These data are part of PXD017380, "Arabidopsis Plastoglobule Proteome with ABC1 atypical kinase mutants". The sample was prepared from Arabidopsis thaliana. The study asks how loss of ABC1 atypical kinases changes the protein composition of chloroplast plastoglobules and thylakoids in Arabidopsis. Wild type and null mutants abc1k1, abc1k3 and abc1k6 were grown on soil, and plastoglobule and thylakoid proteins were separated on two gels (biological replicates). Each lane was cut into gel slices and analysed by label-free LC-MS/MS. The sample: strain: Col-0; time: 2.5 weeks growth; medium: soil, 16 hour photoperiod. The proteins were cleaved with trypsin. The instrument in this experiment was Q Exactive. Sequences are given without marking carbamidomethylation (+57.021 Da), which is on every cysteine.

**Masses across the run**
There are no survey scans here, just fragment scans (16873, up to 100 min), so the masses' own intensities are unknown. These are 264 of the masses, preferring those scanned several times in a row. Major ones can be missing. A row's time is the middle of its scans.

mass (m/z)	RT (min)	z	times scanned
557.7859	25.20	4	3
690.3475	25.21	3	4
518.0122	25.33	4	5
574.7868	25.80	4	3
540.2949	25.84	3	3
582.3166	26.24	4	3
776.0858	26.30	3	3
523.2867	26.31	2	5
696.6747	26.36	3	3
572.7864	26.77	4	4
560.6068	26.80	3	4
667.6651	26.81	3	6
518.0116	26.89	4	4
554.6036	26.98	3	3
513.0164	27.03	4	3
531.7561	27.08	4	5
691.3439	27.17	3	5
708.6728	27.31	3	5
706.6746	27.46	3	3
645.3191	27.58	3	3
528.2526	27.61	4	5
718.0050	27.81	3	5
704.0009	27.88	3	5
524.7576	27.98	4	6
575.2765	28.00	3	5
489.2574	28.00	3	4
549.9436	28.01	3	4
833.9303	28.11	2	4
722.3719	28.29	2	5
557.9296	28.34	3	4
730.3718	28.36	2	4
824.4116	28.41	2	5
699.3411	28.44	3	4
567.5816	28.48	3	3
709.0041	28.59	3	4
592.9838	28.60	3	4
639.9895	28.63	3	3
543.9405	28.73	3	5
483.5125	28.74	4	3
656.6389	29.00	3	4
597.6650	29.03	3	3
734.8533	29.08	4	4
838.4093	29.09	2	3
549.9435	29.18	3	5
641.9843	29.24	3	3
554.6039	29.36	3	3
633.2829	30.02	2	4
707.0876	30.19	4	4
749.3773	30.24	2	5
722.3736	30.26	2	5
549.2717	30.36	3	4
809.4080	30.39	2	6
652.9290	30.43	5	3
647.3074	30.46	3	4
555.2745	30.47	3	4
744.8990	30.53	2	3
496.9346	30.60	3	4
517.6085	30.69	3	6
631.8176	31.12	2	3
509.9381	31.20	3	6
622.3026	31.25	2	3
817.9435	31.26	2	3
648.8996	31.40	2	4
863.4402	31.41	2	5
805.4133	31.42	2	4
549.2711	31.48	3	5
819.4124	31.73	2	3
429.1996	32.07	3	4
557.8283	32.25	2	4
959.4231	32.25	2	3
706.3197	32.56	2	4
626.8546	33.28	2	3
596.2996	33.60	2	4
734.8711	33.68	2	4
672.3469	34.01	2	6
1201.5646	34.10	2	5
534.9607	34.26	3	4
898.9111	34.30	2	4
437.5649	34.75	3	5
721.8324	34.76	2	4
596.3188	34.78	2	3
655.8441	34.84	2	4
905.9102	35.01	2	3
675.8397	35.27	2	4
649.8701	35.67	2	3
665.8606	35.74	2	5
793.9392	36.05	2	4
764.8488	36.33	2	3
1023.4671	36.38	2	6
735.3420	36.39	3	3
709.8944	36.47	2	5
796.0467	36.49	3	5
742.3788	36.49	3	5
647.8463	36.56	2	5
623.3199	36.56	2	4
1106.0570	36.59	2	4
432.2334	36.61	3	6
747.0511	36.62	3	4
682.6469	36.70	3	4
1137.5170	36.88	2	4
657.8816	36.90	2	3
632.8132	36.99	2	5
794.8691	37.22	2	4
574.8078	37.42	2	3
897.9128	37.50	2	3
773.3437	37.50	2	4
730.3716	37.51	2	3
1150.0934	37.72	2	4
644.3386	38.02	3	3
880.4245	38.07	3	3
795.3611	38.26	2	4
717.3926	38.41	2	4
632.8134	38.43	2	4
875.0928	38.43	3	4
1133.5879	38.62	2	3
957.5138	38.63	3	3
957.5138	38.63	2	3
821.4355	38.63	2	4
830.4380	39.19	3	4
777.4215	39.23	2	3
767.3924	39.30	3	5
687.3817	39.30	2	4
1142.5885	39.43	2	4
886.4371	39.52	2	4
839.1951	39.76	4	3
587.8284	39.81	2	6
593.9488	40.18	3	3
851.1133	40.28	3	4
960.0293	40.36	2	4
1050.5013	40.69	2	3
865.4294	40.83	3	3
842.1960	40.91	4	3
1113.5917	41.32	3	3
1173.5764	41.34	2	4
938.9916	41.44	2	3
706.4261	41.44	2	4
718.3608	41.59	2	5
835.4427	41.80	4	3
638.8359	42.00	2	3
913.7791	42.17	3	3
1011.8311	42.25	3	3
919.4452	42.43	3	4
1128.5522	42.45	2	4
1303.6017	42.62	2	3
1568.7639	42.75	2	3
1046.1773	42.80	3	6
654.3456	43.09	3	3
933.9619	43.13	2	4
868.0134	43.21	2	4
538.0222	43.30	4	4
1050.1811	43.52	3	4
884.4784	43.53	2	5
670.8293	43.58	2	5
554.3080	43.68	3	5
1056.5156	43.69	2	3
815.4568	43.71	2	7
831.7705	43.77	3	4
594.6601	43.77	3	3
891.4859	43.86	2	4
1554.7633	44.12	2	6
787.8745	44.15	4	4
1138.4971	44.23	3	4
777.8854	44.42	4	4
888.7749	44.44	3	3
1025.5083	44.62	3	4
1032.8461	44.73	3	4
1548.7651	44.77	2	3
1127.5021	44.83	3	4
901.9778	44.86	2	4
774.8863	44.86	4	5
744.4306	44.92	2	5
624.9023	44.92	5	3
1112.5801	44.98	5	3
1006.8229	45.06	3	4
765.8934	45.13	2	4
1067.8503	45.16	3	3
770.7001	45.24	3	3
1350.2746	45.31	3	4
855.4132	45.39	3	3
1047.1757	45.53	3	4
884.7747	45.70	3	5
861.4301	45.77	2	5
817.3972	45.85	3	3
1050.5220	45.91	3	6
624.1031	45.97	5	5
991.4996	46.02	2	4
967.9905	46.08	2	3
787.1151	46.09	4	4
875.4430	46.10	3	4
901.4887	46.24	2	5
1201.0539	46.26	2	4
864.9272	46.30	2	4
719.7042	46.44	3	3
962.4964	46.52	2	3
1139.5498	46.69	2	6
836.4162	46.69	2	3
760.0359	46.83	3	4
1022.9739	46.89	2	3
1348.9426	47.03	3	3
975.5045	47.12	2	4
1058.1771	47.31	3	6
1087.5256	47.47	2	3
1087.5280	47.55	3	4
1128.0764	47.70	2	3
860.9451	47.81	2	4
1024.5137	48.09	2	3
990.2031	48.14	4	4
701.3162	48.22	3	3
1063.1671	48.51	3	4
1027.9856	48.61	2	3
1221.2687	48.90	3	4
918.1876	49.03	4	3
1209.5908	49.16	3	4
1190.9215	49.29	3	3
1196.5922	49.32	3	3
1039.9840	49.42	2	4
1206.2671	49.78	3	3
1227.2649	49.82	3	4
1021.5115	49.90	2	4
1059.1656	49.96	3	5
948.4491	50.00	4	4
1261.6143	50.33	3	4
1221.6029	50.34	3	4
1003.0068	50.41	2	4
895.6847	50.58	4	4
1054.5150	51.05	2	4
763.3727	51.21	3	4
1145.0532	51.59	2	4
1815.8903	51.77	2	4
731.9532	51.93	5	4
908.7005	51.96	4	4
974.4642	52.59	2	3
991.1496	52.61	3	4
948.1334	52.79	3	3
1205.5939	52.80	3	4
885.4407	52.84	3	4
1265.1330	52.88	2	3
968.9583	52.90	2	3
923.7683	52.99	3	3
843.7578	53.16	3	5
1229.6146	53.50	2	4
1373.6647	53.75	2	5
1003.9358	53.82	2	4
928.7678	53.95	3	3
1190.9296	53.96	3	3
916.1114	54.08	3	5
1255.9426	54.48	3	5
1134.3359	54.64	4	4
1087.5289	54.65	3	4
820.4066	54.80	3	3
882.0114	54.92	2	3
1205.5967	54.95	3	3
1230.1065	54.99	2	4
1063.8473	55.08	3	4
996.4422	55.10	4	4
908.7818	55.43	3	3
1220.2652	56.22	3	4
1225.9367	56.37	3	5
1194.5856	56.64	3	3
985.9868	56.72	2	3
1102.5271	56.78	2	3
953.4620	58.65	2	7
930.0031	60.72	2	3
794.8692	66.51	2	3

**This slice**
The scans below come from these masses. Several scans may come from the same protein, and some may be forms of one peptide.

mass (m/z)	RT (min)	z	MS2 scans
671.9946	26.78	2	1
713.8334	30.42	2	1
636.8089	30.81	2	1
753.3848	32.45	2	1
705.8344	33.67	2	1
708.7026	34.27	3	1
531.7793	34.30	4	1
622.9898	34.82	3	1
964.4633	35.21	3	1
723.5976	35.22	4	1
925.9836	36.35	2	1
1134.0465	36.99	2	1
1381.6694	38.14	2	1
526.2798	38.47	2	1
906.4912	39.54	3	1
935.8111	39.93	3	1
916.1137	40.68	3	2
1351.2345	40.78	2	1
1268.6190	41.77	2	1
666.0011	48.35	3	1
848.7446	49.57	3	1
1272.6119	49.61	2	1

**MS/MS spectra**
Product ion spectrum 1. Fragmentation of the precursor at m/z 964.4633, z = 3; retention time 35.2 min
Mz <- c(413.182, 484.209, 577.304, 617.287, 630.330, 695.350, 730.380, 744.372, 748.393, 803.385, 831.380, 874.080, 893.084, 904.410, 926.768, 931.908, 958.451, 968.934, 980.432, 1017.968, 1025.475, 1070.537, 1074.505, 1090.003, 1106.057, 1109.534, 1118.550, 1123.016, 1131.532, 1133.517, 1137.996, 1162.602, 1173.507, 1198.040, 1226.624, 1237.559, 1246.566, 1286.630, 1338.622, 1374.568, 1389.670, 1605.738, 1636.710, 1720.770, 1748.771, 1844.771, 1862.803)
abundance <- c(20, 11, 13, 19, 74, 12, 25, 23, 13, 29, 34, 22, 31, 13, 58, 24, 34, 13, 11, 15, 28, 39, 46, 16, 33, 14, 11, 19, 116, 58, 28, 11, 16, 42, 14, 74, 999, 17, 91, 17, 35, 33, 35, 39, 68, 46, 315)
Fragment assignments:
ion	m/z
y5+	630.33
y6+	744.37
y9+	1118.55
y10++	617.29
y11+	1389.67
y11++	695.35
y13+	1605.74
y13++	803.39
y14+	1720.77
y15++	904.41
y16++	968.93
y17++	1025.48
y18++	1090.00
y19++	1133.52
y20++	1198.04
y21++	1246.57
y22+++	874.08
y23+++	893.08
y24+++	926.77
b12+	1286.63
b18++	1017.97
b19++	1074.51
b20++	1131.53
y21-H2O++	1237.56
b20-NH3++	1123.02
parent-H2O+++	958.45
int. PWE	413.18
Peptide matches:
#1 ITGKPESEIESDTDRDNFLNPWEAK (high)

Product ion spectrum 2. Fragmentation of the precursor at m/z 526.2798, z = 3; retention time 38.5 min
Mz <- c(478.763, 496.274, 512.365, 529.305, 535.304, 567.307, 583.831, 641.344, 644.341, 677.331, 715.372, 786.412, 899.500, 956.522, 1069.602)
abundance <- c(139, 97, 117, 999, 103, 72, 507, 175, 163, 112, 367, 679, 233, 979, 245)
Fragment assignments: nothing assigned
Peptide matches: no reliable match

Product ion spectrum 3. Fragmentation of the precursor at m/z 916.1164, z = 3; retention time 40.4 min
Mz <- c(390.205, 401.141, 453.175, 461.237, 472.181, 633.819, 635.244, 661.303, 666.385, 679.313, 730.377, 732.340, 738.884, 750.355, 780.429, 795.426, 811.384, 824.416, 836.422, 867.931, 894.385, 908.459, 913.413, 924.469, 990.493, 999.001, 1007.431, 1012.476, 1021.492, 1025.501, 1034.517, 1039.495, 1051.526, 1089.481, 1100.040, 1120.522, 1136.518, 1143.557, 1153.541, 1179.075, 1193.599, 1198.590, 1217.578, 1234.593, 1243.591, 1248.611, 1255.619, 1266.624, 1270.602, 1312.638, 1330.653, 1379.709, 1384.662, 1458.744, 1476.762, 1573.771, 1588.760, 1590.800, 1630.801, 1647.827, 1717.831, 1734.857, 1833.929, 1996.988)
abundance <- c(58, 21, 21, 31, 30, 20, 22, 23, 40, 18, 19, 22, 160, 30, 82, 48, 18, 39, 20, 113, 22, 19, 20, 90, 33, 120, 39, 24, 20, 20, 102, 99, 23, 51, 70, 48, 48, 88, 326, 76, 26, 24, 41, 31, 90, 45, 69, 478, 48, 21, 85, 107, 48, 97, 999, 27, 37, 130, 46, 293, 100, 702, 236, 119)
Fragment assignments:
ion	m/z
y5+	666.39
y6+	795.43
y7+	924.47
y8+	1039.50
y9+	1153.54
y10+	1266.62
y10++	633.82
y11+	1379.71
y12+	1476.76
y12++	738.88
y13+	1590.80
y14+	1647.83
y14++	824.42
y15+	1734.86
y15++	867.93
y16+	1833.93
y17+	1996.99
y17++	999.00
y18++	1034.52
y19++	1100.04
y20++	1143.56
y21++	1179.08
y22++	1243.59
b3+	390.21
b4+	461.24
b6+	679.31
b7+	750.36
b8+	913.41
b9+	1012.48
y8-H2O+	1021.49
y9-NH3+	1136.52
y10-H2O+	1248.61
y12-H2O+	1458.74
y12-NH3++	730.38
y13-NH3+	1573.77
y14-NH3+	1630.80
y15-NH3+	1717.83
y16-H2O++	908.46
y17-NH3++	990.49
y22-H2O++	1234.59
b6-H2O+	661.30
b7-H2O+	732.34
Peptide matches:
#1 FLEASMAYVSGNPILNDEEYDKLK (high)

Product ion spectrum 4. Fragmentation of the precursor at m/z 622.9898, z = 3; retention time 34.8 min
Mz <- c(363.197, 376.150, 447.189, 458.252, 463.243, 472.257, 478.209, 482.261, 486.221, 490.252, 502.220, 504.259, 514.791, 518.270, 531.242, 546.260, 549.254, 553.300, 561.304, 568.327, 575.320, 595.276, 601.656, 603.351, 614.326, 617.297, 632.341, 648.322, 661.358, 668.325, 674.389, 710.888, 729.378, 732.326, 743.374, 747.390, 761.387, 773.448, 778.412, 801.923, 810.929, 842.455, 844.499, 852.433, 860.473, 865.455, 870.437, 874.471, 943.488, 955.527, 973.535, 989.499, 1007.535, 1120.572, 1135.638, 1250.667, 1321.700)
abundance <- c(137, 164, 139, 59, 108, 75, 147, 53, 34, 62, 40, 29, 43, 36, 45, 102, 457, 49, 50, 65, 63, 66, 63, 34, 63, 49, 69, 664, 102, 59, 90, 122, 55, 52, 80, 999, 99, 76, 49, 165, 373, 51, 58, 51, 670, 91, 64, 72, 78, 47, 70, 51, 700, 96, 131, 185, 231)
Fragment assignments:
ion	m/z
y4+	478.21
y5+	549.25
y6+	648.32
y7+	747.39
y8+	860.47
y9+	1007.54
y10+	1135.64
y10++	568.33
y11+	1250.67
y12+	1321.70
y12++	661.36
y13++	710.89
y15++	810.93
b3+	376.15
b4+	447.19
b5+	546.26
b6+	617.30
b7+	732.33
b10+	1120.57
y5-H2O+	531.24
y7-H2O+	729.38
y8-H2O+	842.46
y15-H2O++	801.92
b5-CH4SO+	482.26
b6-CH4SO+	553.30
b7-CH4SO+	668.33
b9-CH4SO+	943.49
parent-CH4SO+++	601.66
Peptide matches:
#1 M[Oxidation]VEAVADKFIVVADDTK (high)

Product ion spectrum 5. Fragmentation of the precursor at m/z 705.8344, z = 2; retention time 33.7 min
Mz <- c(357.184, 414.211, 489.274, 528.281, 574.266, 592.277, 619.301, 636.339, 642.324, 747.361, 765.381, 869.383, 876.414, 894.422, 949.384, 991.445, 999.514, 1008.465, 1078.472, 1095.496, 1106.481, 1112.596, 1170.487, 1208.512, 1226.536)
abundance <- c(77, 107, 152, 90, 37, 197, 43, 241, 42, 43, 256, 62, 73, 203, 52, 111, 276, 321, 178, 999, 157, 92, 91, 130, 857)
Fragment assignments:
ion	m/z
y5+	636.34
y6+	765.38
y7+	894.42
y8+	1008.47
y9+	1095.50
y10+	1226.54
y6-H2O+	747.36
y7-H2O+	876.41
y8-NH3+	991.45
y9-NH3+	1078.47
Peptide matches:
#1 AIMSNEEFDNLK (high)

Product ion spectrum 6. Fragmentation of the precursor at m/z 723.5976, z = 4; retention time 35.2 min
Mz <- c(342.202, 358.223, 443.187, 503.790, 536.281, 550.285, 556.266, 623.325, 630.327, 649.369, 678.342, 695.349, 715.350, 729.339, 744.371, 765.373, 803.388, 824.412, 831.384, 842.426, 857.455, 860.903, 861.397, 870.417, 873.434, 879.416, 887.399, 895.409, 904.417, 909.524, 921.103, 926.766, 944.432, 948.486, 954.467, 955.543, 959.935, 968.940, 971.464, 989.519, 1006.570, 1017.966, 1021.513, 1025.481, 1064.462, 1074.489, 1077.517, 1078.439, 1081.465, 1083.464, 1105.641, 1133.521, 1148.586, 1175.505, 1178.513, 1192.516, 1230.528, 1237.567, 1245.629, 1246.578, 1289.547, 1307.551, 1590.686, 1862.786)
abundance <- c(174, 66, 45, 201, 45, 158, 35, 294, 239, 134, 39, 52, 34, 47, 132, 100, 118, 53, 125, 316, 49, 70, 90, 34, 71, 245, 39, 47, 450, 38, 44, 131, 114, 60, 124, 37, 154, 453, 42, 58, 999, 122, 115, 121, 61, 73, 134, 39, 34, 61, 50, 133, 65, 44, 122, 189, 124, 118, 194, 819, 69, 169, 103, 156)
The same neutral mass as scan 1, in a different charge state and at about the same time. Shared peaks include scan 1's y11++, y13++, y15++, y16++, y17++, y19++, y21++ and y24+++.
Fragment assignments:
ion	m/z
y5+	630.33
y6+	744.37
y7+	857.46
y11++	695.35
y13++	803.39
y14++	860.90
y15++	904.42
y16++	968.94
y17++	1025.48
y19++	1133.52
y21++	1246.58
y21+++	831.38
y24+++	926.77
b8+	842.43
b16++	887.40
b17++	944.43
b18++	1017.97
y15-H2O++	895.41
y16-H2O++	959.94
y21-H2O++	1237.57
b8-H2O+	824.41
int. PESEI	556.27
y14++ 13C	861.40
Peptide matches:
#1 ITGKPESEIESDTDRDNFLNPWEAK (high)

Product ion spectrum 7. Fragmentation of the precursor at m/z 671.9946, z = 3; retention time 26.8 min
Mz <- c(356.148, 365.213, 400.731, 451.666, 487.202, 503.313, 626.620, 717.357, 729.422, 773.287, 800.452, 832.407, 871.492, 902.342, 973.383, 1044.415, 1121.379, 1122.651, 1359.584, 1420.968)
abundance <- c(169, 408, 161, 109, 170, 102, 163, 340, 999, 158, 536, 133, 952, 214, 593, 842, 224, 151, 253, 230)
Fragment assignments:
ion	m/z
y4+	503.31
y6+	729.42
y6++	365.21
y7+	800.45
y7++	400.73
y8+	871.49
b7+	773.29
b8+	902.34
b8++	451.67
b9+	973.38
b10+	1044.42
int. PEE	356.15
Peptide matches:
#1 [Formyl]-KDGEEGEEAAVAAPEEVKK (very low)

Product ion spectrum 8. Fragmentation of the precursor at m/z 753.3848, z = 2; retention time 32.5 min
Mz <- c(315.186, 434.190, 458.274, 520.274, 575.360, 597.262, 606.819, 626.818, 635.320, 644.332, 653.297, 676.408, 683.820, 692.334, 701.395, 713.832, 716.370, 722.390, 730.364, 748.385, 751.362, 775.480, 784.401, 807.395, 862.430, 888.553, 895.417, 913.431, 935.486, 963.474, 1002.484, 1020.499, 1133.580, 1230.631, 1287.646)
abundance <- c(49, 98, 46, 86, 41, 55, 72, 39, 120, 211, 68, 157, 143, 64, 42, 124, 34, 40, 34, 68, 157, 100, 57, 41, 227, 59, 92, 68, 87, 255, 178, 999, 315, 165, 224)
Fragment assignments:
ion	m/z
y5+	520.27
y7+	748.39
y8+	862.43
y9+	963.47
y10+	1020.50
y11+	1133.58
y12+	1230.63
y13+	1287.65
b7+	644.33
y7-H2O+	730.36
y10-H2O+	1002.48
y12-H2O++	606.82
y13-H2O++	635.32
Peptide matches:
#1 FAGPLGTNS[Formyl]ISTNAK (medium)

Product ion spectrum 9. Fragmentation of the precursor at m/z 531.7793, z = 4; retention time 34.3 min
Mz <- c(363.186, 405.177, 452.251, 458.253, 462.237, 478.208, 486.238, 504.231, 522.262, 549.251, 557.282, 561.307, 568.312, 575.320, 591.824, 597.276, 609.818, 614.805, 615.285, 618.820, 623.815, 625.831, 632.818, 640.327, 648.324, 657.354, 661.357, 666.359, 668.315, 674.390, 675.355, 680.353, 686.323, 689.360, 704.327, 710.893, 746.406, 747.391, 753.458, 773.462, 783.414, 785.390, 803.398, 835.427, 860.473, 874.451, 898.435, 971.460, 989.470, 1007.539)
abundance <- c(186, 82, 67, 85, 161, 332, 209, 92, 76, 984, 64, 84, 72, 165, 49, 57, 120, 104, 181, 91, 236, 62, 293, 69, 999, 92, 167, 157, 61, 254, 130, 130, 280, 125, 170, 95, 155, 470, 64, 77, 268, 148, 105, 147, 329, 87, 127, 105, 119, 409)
Compared with scan 4, this peptide measures about 257.14 Da heavier. The peaks in common include that scan's y4+, y5+, y6+, y7+, y8+, y9+, y12++ and y13++. Shifted by that mass: scan 4's b4+ to 704.33 (b6+ here), b5+ to 803.40 (b7+ here), b6+ to 874.45 (b8+ here), b7+ to 989.47 (b9+ here).
Fragment assignments:
ion	m/z
y3+	363.19
y4+	478.21
y5+	549.25
y6+	648.32
y7+	747.39
y8+	860.47
y9+	1007.54
y10++	568.31
y11++	625.83
y12++	661.36
y13++	710.89
y14++	746.41
b3+	405.18
b6+	704.33
b7+	803.40
b8+	874.45
b9+	989.47
b11++	632.82
b12++	689.36
b4-H2O+	486.24
b5-H2O+	615.29
b6-CH4SO+	640.33
b6-H2O+	686.32
b7-H2O+	785.39
b9-H2O+	971.46
b11-H2O++	623.82
b12-H2O++	680.35
int. ADKF	462.24
Peptide matches:
#1 EKM[Oxidation]VEAVADKFIVVADDTK (high)

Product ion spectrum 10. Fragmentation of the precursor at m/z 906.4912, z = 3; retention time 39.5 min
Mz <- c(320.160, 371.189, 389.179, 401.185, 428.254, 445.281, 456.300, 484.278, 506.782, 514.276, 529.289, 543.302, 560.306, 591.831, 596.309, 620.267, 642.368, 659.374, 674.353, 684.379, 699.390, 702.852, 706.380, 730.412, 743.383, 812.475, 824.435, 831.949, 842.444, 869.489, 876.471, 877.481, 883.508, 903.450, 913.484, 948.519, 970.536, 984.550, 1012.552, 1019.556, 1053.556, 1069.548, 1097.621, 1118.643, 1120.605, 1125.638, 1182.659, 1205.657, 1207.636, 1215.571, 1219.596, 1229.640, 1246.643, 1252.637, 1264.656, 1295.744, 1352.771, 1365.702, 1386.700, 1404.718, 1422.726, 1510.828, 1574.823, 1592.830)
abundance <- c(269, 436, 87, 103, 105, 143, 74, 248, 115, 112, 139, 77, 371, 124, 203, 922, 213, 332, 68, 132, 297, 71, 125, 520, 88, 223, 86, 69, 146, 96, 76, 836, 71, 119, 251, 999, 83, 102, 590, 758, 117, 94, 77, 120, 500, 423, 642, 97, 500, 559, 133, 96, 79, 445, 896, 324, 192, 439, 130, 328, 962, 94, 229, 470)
Fragment assignments:
ion	m/z
y4+	445.28
y5+	560.31
y6+	659.37
y7+	730.41
y8+	877.48
y9+	948.52
y10+	1019.56
y11+	1120.61
y12+	1207.64
y13+	1264.66
y14+	1365.70
y15+	1422.73
y17+	1592.83
y22++	1053.56
b5+	484.28
b9+	913.48
b10+	1012.55
b10++	506.78
b11+	1125.64
b12+	1182.66
b12++	591.83
b13+	1295.74
b14+	1352.77
b16+	1510.83
y4-NH3+	428.25
y13-H2O+	1246.64
y14-H2O++	674.35
y15-H2O+	1404.72
y17-H2O+	1574.82
b19-H2O++	876.47
int. PGM[Oxidation]V	401.19
Peptide matches:
#1 AVEAIKPGM[Oxidation]VLGLGTGSTAAFAVDQIGK (high)

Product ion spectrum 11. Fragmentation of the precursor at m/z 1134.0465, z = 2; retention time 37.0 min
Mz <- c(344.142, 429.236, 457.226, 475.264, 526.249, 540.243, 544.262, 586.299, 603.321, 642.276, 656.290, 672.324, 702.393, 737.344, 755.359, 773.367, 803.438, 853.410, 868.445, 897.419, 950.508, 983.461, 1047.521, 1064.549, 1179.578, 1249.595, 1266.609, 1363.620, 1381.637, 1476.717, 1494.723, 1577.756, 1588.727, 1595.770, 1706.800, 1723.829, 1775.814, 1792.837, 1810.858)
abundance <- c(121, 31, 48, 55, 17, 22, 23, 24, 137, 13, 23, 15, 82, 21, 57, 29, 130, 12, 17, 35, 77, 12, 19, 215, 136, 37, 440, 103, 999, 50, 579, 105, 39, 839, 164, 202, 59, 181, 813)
Fragment assignments:
ion	m/z
y4+	475.26
y5+	603.32
y6+	702.39
y7+	803.44
y8+	950.51
y9+	1064.55
y10+	1179.58
y11+	1266.61
y12+	1381.64
y13+	1494.72
y14+	1595.77
y15+	1723.83
y16+	1810.86
b3+	344.14
b4+	457.23
b5+	544.26
b6+	672.32
b7+	773.37
b16+	1792.84
y5-NH3+	586.30
y9-NH3+	1047.52
y12-H2O+	1363.62
y13-H2O+	1476.72
y14-H2O+	1577.76
y15-NH3+	1706.80
y15-H2O++	853.41
y16-NH3++	897.42
b5-H2O+	526.25
b7-H2O+	755.36
b8-H2O+	868.45
b9-H2O+	983.46
b16-NH3+	1775.81
a4+	429.24
Peptide matches:
#1 VDEISQTIDSDNFTVQNSVR (high)

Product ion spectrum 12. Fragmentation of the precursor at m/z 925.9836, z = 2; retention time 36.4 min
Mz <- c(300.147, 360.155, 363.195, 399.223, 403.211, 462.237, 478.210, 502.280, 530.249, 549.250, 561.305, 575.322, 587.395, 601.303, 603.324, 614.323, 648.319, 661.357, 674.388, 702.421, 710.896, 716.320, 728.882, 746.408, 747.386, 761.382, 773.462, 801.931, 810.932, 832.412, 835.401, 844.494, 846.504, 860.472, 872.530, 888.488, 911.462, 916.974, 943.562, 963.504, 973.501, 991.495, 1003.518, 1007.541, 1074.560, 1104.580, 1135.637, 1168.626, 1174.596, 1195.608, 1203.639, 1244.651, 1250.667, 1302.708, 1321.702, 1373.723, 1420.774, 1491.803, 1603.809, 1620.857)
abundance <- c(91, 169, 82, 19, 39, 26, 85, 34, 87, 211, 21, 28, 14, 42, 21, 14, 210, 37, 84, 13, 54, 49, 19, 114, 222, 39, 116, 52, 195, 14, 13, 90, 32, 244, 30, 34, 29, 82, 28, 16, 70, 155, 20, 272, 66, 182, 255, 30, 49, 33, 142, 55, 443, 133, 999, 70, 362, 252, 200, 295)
Against scan 4, the neutral mass is about 15.99 Da lighter. Recurring here: that scan's y8+, y9+, y10+, y11+, y12+, y12++, y13++ and y15++. Shifted by that mass: scan 4's b3+ to 360.16, b6+ to 601.30, b7+ to 716.32, b10+ to 1104.58.
Fragment assignments:
ion	m/z
y3+	363.20
y4+	478.21
y5+	549.25
y6+	648.32
y7+	747.39
y8+	860.47
y9+	1007.54
y10+	1135.64
y11+	1250.67
y12+	1321.70
y12++	661.36
y13+	1420.77
y13++	710.90
y14+	1491.80
y14++	746.41
y15+	1620.86
y15++	810.93
b3+	360.16
b6+	601.30
b7+	716.32
b9+	991.50
b10+	1104.58
b11+	1203.64
b12+	1302.71
b13+	1373.72
b15+	1603.81
y15-H2O++	801.93
a9+	963.50
parent-H2O++	916.97
int. VEAV	399.22
int. ADKF	462.24
Peptide matches:
#1 MVEAVADKFIVVADDTK (high)

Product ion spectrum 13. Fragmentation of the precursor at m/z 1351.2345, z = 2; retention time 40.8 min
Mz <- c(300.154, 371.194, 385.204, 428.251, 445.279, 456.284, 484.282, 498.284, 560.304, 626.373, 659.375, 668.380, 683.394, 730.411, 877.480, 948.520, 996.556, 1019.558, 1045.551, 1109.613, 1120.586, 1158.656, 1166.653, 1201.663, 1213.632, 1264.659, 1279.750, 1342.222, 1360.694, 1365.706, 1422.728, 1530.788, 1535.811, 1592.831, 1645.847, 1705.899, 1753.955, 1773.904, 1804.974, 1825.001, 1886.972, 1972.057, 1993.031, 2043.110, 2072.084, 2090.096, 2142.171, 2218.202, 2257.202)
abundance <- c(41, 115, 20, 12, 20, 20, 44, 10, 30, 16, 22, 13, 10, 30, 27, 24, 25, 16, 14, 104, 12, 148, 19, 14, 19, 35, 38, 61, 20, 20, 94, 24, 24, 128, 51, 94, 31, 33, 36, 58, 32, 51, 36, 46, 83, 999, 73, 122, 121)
Compared with scan 10, the neutral mass is about 16.00 Da lighter. Shared peaks include that scan's y8+, y9+, y10+, y11+, y13+, y14+, y15+ and y17+. Moved by the same mass, divided by the ion's charge: scan 10's b10+ to 996.56, b12+ to 1166.65, b13+ to 1279.75, y22++ to 1045.55.
Fragment assignments:
ion	m/z
y4+	445.28
y5+	560.30
y6+	659.38
y7+	730.41
y8+	877.48
y9+	948.52
y10+	1019.56
y11+	1120.59
y13+	1264.66
y14+	1365.71
y15+	1422.73
y16+	1535.81
y17+	1592.83
y18+	1705.90
y19+	1804.97
y21+	1993.03
y22+	2090.10
y22++	1045.55
y23+	2218.20
y23++	1109.61
y25++	1201.66
b3+	300.15
b4+	371.19
b5+	484.28
b10+	996.56
b12+	1166.65
b13+	1279.75
b19+	1753.96
b20+	1825.00
b21+	1972.06
b22+	2043.11
b23+	2142.17
b24+	2257.20
y4-NH3+	428.25
y22-H2O+	2072.08
a5+	456.28
parent-H2O++	1342.22
Peptide matches:
#1 AVEAIKPGMVLGLGTGSTAAFAVDQIGK (high)

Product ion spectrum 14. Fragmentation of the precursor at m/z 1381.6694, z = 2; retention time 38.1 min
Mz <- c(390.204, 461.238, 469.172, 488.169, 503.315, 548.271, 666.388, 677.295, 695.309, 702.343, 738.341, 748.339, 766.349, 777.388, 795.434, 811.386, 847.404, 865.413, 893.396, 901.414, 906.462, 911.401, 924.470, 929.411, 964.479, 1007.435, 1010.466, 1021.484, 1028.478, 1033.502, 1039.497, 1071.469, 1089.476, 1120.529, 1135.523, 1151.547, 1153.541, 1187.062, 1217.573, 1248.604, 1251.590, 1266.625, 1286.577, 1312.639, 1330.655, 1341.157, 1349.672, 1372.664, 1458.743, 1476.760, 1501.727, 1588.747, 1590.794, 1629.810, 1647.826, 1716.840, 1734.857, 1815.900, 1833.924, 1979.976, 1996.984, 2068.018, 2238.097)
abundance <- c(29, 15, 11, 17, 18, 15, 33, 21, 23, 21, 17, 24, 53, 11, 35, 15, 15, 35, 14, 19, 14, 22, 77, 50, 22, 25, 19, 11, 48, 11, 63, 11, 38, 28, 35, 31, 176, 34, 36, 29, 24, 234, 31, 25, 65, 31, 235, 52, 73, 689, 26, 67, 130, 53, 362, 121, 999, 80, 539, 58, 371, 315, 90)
Compared with scan 3, this peptide measures about 16.00 Da heavier. Shared peaks include scan 3's y9+, y10+, y12+, y13+, y14+, y15+, y16+ and y17+. Moved by the same mass, divided by the ion's charge: that scan's b6+ to 695.31, b7+ to 766.35, b8+ to 929.41, b9+ to 1028.48, y20++ to 1151.55.
Fragment assignments:
ion	m/z
y4+	503.32
y5+	666.39
y6+	795.43
y7+	924.47
y8+	1039.50
y9+	1153.54
y10+	1266.63
y12+	1476.76
y13+	1590.79
y14+	1647.83
y15+	1734.86
y16+	1833.92
y17+	1996.98
y18+	2068.02
y20++	1151.55
y21++	1187.06
y22++	1251.59
b3+	390.20
b4+	461.24
b5+	548.27
b6+	695.31
b7+	766.35
b8+	929.41
b9+	1028.48
b12+	1286.58
y7-H2O+	906.46
y8-H2O+	1021.48
y9-H2O+	1135.52
y10-H2O+	1248.60
y12-H2O+	1458.74
y14-H2O+	1629.81
y15-H2O+	1716.84
y16-H2O+	1815.90
y17-NH3+	1979.98
y20-CH4SO+	2238.10
b6-H2O+	677.30
b7-CH4SO+	702.34
b7-H2O+	748.34
b8-CH4SO+	865.41
b8-H2O+	911.40
b9-CH4SO+	964.48
b9-H2O+	1010.47
a8+	901.41
parent-CH4SO++	1349.67
parent-H2O++	1372.66
Peptide matches:
#1 FLEASM[Oxidation]AYVSGNPILNDEEYDKLK (high)

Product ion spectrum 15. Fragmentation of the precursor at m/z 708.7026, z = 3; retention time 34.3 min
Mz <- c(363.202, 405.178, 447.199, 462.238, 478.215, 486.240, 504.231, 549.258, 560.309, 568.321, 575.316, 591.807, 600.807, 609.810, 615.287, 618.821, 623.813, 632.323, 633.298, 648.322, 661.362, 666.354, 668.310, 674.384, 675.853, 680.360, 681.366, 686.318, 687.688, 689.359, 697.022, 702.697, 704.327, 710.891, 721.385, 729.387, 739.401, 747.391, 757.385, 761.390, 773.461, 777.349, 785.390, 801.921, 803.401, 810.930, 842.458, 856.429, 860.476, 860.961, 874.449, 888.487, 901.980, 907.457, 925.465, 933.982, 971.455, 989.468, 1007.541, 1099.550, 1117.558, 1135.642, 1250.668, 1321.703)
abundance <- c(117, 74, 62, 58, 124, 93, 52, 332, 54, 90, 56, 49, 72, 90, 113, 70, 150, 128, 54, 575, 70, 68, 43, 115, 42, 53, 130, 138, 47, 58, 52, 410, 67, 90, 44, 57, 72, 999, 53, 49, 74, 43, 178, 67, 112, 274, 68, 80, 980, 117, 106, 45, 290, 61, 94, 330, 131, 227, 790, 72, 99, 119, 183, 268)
The same neutral mass as scan 9, in a different charge state and at about the same time. The peaks in common include scan 9's y5+, y6+, y7+, y8+, y9+, y10++, y12++ and y13++.
Fragment assignments:
ion	m/z
y4+	478.22
y5+	549.26
y6+	648.32
y7+	747.39
y8+	860.48
y9+	1007.54
y10+	1135.64
y10++	568.32
y11+	1250.67
y12+	1321.70
y12++	661.36
y13++	710.89
y15++	810.93
y17++	933.98
b3+	405.18
b5+	633.30
b6+	704.33
b7+	803.40
b9+	989.47
b10+	1117.56
b12++	689.36
y7-H2O+	729.39
y8-H2O+	842.46
y15-H2O++	801.92
y17-CH4SO++	901.98
y17-NH3++	925.47
b4-H2O+	486.24
b5-H2O+	615.29
b6-H2O+	686.32
b7-CH4SO+	739.40
b7-H2O+	785.39
b8-H2O+	856.43
b9-H2O+	971.46
b10-H2O+	1099.55
b11-H2O++	623.81
b12-H2O++	680.36
parent-H2O+++	702.70
int. ADKF	462.24
Peptide matches:
#1 EKM[Oxidation]VEAVADKFIVVADDTK (high)

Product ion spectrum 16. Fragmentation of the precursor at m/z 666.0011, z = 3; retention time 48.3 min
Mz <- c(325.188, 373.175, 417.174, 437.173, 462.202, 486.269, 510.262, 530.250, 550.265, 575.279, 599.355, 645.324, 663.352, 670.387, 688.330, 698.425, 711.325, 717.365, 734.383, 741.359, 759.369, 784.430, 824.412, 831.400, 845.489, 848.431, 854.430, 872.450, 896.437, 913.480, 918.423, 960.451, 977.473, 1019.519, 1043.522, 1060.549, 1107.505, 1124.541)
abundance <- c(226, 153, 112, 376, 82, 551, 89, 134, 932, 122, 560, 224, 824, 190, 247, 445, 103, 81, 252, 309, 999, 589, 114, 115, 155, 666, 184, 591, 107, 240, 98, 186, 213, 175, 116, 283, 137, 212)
Fragment assignments:
ion	m/z
y4+	550.27
y5+	663.35
y6+	734.38
y7+	848.43
y8+	977.47
y9+	1124.54
b3+	325.19
b6+	688.33
b7+	759.37
b8+	872.45
b9+	1019.52
y4-CH4SO+	486.27
y5-CH4SO+	599.36
y6-CH4SO+	670.39
y6-NH3+	717.37
y7-CH4SO+	784.43
y7-NH3+	831.40
y8-CH4SO+	913.48
y8-NH3+	960.45
y9-CH4SO+	1060.55
y9-NH3+	1107.51
b7-H2O+	741.36
int. FENA	462.20
int. PLSFEA	645.32
Peptide matches:
#1 NPLSFEALFENALLM[Oxidation]DR (high)

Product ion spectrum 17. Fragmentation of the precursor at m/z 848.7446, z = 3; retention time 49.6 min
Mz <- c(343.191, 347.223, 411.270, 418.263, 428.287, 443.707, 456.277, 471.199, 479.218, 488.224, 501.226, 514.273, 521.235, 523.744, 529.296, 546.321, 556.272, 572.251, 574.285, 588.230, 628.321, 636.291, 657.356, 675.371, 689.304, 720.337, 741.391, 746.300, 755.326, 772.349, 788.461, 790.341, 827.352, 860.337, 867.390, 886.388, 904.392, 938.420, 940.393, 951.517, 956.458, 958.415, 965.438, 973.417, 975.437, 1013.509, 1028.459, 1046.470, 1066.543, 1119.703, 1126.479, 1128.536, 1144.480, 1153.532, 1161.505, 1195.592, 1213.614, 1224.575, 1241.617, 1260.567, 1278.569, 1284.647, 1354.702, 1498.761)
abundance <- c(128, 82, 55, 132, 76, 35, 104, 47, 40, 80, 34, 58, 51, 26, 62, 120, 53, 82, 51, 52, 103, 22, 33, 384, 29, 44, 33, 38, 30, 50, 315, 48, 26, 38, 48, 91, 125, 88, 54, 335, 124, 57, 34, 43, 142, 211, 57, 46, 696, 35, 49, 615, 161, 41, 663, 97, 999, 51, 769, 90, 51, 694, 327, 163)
Fragment assignments:
ion	m/z
y3+	347.22
y4+	418.26
y5+	546.32
y6+	675.37
y7+	788.46
y8+	951.52
y9+	1066.54
y10+	1213.61
y11+	1284.65
y13+	1498.76
b6+	574.29
b7+	689.30
b9+	904.39
b10+	975.44
b11+	1046.47
b12+	1161.51
b13+	1260.57
y5-NH3+	529.30
y6-H2O+	657.36
y10-H2O+	1195.59
b6-H2O+	556.27
b8-H2O+	772.35
b9-H2O+	886.39
b10-NH3+	958.42
b11-H2O+	1028.46
b12-NH3+	1144.48
Peptide matches:
#1 STLNGTDTNAADVAFDYIEQALSK (high)
Likely also present: TGALLLDGNTLNYFGK/2 at m/z 848.95, with y6+ 741.39, y9+ 1013.51, y10+ 1128.54, y11+ 1241.62, y12+ 1354.70

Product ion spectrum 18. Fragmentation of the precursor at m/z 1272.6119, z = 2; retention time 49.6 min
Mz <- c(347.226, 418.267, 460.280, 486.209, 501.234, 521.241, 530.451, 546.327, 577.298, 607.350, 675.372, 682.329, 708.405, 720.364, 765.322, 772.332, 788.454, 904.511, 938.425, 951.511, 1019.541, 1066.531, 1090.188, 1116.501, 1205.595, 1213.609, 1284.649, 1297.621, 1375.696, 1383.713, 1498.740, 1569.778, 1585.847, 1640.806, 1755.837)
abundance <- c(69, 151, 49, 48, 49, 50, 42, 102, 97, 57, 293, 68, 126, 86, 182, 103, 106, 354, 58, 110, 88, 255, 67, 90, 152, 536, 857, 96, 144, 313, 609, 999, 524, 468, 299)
Same neutral mass as scan 17, at another charge and at about the same time. The peaks in common include that scan's y5+, y6+, y7+, y8+, y9+, y10+, y11+ and y13+.
Fragment assignments:
ion	m/z
y3+	347.23
y4+	418.27
y5+	546.33
y6+	675.37
y7+	788.45
y8+	951.51
y9+	1066.53
y10+	1213.61
y11+	1284.65
y12+	1383.71
y13+	1498.74
y14+	1569.78
y15+	1640.81
b8-H2O+	772.33
Peptide matches:
#1 STLNGTDTNAADVAFDYIEQALSK (high)

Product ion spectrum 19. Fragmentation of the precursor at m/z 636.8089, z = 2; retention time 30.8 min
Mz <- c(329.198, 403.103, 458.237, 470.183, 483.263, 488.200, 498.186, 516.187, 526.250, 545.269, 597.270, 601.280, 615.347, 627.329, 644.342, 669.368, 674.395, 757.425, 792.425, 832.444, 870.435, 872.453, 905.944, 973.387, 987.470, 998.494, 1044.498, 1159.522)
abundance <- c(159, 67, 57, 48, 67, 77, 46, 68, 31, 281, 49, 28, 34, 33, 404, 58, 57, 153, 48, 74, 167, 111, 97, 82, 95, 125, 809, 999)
Fragment assignments:
ion	m/z
y3+	329.20
y4+	458.24
y5+	545.27
y6+	644.34
y7+	757.43
y8+	872.45
y9+	987.47
y10+	1044.50
y11+	1159.52
b5+	516.19
b5-H2O+	498.19
a5+	488.20
Peptide matches:
#1 IDGS[Formyl]DIVSEGPR (fairly high)

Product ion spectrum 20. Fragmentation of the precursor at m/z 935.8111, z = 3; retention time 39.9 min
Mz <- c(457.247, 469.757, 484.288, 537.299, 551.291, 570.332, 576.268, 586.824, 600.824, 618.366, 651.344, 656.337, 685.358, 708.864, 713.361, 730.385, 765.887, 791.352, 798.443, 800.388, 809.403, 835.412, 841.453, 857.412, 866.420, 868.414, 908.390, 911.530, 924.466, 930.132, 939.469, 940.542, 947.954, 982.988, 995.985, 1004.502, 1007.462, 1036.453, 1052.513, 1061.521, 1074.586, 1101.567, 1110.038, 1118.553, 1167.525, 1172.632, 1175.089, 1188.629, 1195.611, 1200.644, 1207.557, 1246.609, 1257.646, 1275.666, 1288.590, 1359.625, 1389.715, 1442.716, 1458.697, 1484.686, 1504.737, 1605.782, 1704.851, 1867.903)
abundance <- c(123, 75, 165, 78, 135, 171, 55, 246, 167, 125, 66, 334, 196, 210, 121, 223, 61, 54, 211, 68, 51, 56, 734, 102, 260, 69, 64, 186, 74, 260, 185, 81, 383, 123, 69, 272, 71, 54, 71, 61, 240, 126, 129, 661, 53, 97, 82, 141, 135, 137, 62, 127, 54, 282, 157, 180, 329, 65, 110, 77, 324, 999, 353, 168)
Fragment assignments:
ion	m/z
y3+	457.25
y4+	570.33
y5+	685.36
y6+	798.44
y7+	911.53
y8+	1074.59
y9+	1188.63
y10+	1275.67
y11+	1389.72
y12+	1504.74
y13+	1605.78
y14+	1704.85
y15+	1867.90
y16++	982.99
b4+	484.29
b6+	656.34
b7+	713.36
b8+	841.45
b9++	469.76
b10+	1101.57
b10++	551.29
b11+	1200.64
b11++	600.82
b12++	651.34
b13++	708.86
b14++	765.89
b15++	809.40
b16++	866.42
b17++	947.95
b18++	1004.50
b20++	1118.55
b21++	1175.09
y10-H2O+	1257.65
b15-H2O++	800.39
b16-H2O++	857.41
b18-NH3++	995.99
b19-NH3++	1052.51
b20-NH3++	1110.04
parent-NH3+++	930.13
int. PYVTD	576.27
Peptide matches:
#1 LRVDGDGKPYVTDNSNYIIDLYFK (high)

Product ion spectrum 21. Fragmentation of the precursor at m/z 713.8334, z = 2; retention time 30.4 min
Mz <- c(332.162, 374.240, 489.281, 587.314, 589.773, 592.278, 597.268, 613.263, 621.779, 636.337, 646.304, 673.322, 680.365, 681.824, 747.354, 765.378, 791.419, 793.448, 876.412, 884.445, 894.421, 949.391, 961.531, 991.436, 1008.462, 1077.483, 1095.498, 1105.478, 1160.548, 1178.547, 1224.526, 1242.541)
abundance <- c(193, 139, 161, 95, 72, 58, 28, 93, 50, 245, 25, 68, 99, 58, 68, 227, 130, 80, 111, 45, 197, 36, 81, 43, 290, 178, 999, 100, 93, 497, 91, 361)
Against scan 5, this peptide measures about 16.00 Da heavier. The peaks in common include that scan's y5+, y6+, y7+, y8+ and y9+. Shifted by that mass: that scan's y10+ to 1242.54.
Fragment assignments:
ion	m/z
y3+	374.24
y5+	636.34
y6+	765.38
y7+	894.42
y8+	1008.46
y9+	1095.50
y10+	1242.54
b3+	332.16
y7-H2O+	876.41
y8-NH3+	991.44
y9-H2O+	1077.48
y10-H2O+	1224.53
y10-NH3++	613.26
Peptide matches:
#1 AIM[Oxidation]SNEEFDNLK (high)

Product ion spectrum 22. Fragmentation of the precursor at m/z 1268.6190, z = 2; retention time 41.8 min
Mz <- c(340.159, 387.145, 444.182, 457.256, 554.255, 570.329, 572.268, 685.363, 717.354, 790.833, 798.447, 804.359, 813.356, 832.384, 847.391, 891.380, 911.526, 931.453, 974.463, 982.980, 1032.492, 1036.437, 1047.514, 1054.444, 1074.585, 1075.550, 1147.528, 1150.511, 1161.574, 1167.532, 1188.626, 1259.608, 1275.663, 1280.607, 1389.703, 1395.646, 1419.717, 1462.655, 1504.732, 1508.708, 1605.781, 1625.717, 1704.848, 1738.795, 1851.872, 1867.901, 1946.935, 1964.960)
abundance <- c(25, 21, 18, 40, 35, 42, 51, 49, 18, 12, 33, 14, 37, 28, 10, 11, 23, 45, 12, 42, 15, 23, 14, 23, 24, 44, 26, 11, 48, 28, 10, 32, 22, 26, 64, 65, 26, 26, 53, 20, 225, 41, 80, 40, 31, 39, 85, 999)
Relative to scan 20, this peptide measures about 269.19 Da lighter. Shared peaks include scan 20's y9+, y10+, y11+, y12+, y13+, y14+, y15+ and y16++. Moved by the same mass, divided by the ion's charge: that scan's b6+ to 387.15 (b4+ here), b8+ to 572.27 (b6+ here), b10+ to 832.38 (b8+ here), b11+ to 931.45 (b9+ here), b17++ to 813.36 (b15++ here).
Fragment assignments:
ion	m/z
y4+	570.33
y5+	685.36
y6+	798.45
y7+	911.53
y8+	1074.59
y9+	1188.63
y10+	1275.66
y11+	1389.70
y12+	1504.73
y13+	1605.78
y14+	1704.85
y15+	1867.90
y16+	1964.96
y16++	982.98
y18++	1075.55
y20++	1161.57
b4+	387.15
b6+	572.27
b8+	832.38
b9+	931.45
b10+	1032.49
b11+	1147.53
b14+	1462.66
b15+	1625.72
b15++	813.36
b16+	1738.80
b17+	1851.87
y16-H2O+	1946.94
y16-NH3++	974.46
b6-H2O+	554.26
b15-H2O++	804.36
parent-H2O++	1259.61
Peptide matches:
#1 VDGDGKPYVTDNSNYIIDLYFK (high)

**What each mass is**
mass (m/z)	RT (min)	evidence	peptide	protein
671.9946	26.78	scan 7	[Formyl]-KDGEEGEEAAVAAPEEVKK (only a guess)	RPS8A, if the peptide is right
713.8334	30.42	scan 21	AIM[Oxidation]SNEEFDNLK	PGRL1A (or a close relative)
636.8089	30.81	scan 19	IDGS[Formyl]DIVSEGPR	PGRL1A
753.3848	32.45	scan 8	FAGPLGTNS[Formyl]ISTNAK (uncertain)	PAP2, if the peptide is right
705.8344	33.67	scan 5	AIMSNEEFDNLK	PGRL1A (or a close relative)
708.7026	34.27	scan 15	EKM[Oxidation]VEAVADKFIVVADDTK	RPI3
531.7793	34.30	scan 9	EKM[Oxidation]VEAVADKFIVVADDTK	RPI3
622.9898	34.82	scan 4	M[Oxidation]VEAVADKFIVVADDTK	RPI3
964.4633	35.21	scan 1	ITGKPESEIESDTDRDNFLNPWEAK	Protein-lysine N-methyltransferase AT9943_LOCUS4789 (A0A7G2E4J1)
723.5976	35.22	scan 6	ITGKPESEIESDTDRDNFLNPWEAK	Protein-lysine N-methyltransferase AT9943_LOCUS4789 (A0A7G2E4J1)
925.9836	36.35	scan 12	MVEAVADKFIVVADDTK	RPI3
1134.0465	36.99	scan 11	VDEISQTIDSDNFTVQNSVR	PAP2
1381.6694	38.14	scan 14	FLEASM[Oxidation]AYVSGNPILNDEEYDKLK	PGRL1A
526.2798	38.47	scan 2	unlabelled	-
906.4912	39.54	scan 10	AVEAIKPGM[Oxidation]VLGLGTGSTAAFAVDQIGK	RPI3
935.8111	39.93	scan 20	LRVDGDGKPYVTDNSNYIIDLYFK	RPI3
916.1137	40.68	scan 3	FLEASMAYVSGNPILNDEEYDKLK	PGRL1A
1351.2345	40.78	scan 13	AVEAIKPGMVLGLGTGSTAAFAVDQIGK	RPI3
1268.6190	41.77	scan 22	VDGDGKPYVTDNSNYIIDLYFK	RPI3
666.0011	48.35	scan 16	NPLSFEALFENALLM[Oxidation]DR	SG1
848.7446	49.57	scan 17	STLNGTDTNAADVAFDYIEQALSK	GSTL2
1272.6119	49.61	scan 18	STLNGTDTNAADVAFDYIEQALSK	GSTL2

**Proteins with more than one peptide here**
- Scans 3, 5, 14, 19 and 21: 3 peptides of PGR5-like protein 1A, chloroplastic (PGRL1A, Q8H112). These scans cover residues 112-123, 143-166 and 171-182 of its 324 residues. 1 of the peptides could also come from a close relative.
- Scans 4, 9, 10, 12, 13, 15, 20 and 22: 5 peptides of Probable ribose-5-phosphate isomerase 3, chloroplastic (RPI3, Q9S726). These scans cover residues 56-83, 149-167 and 208-231 of its 276 residues.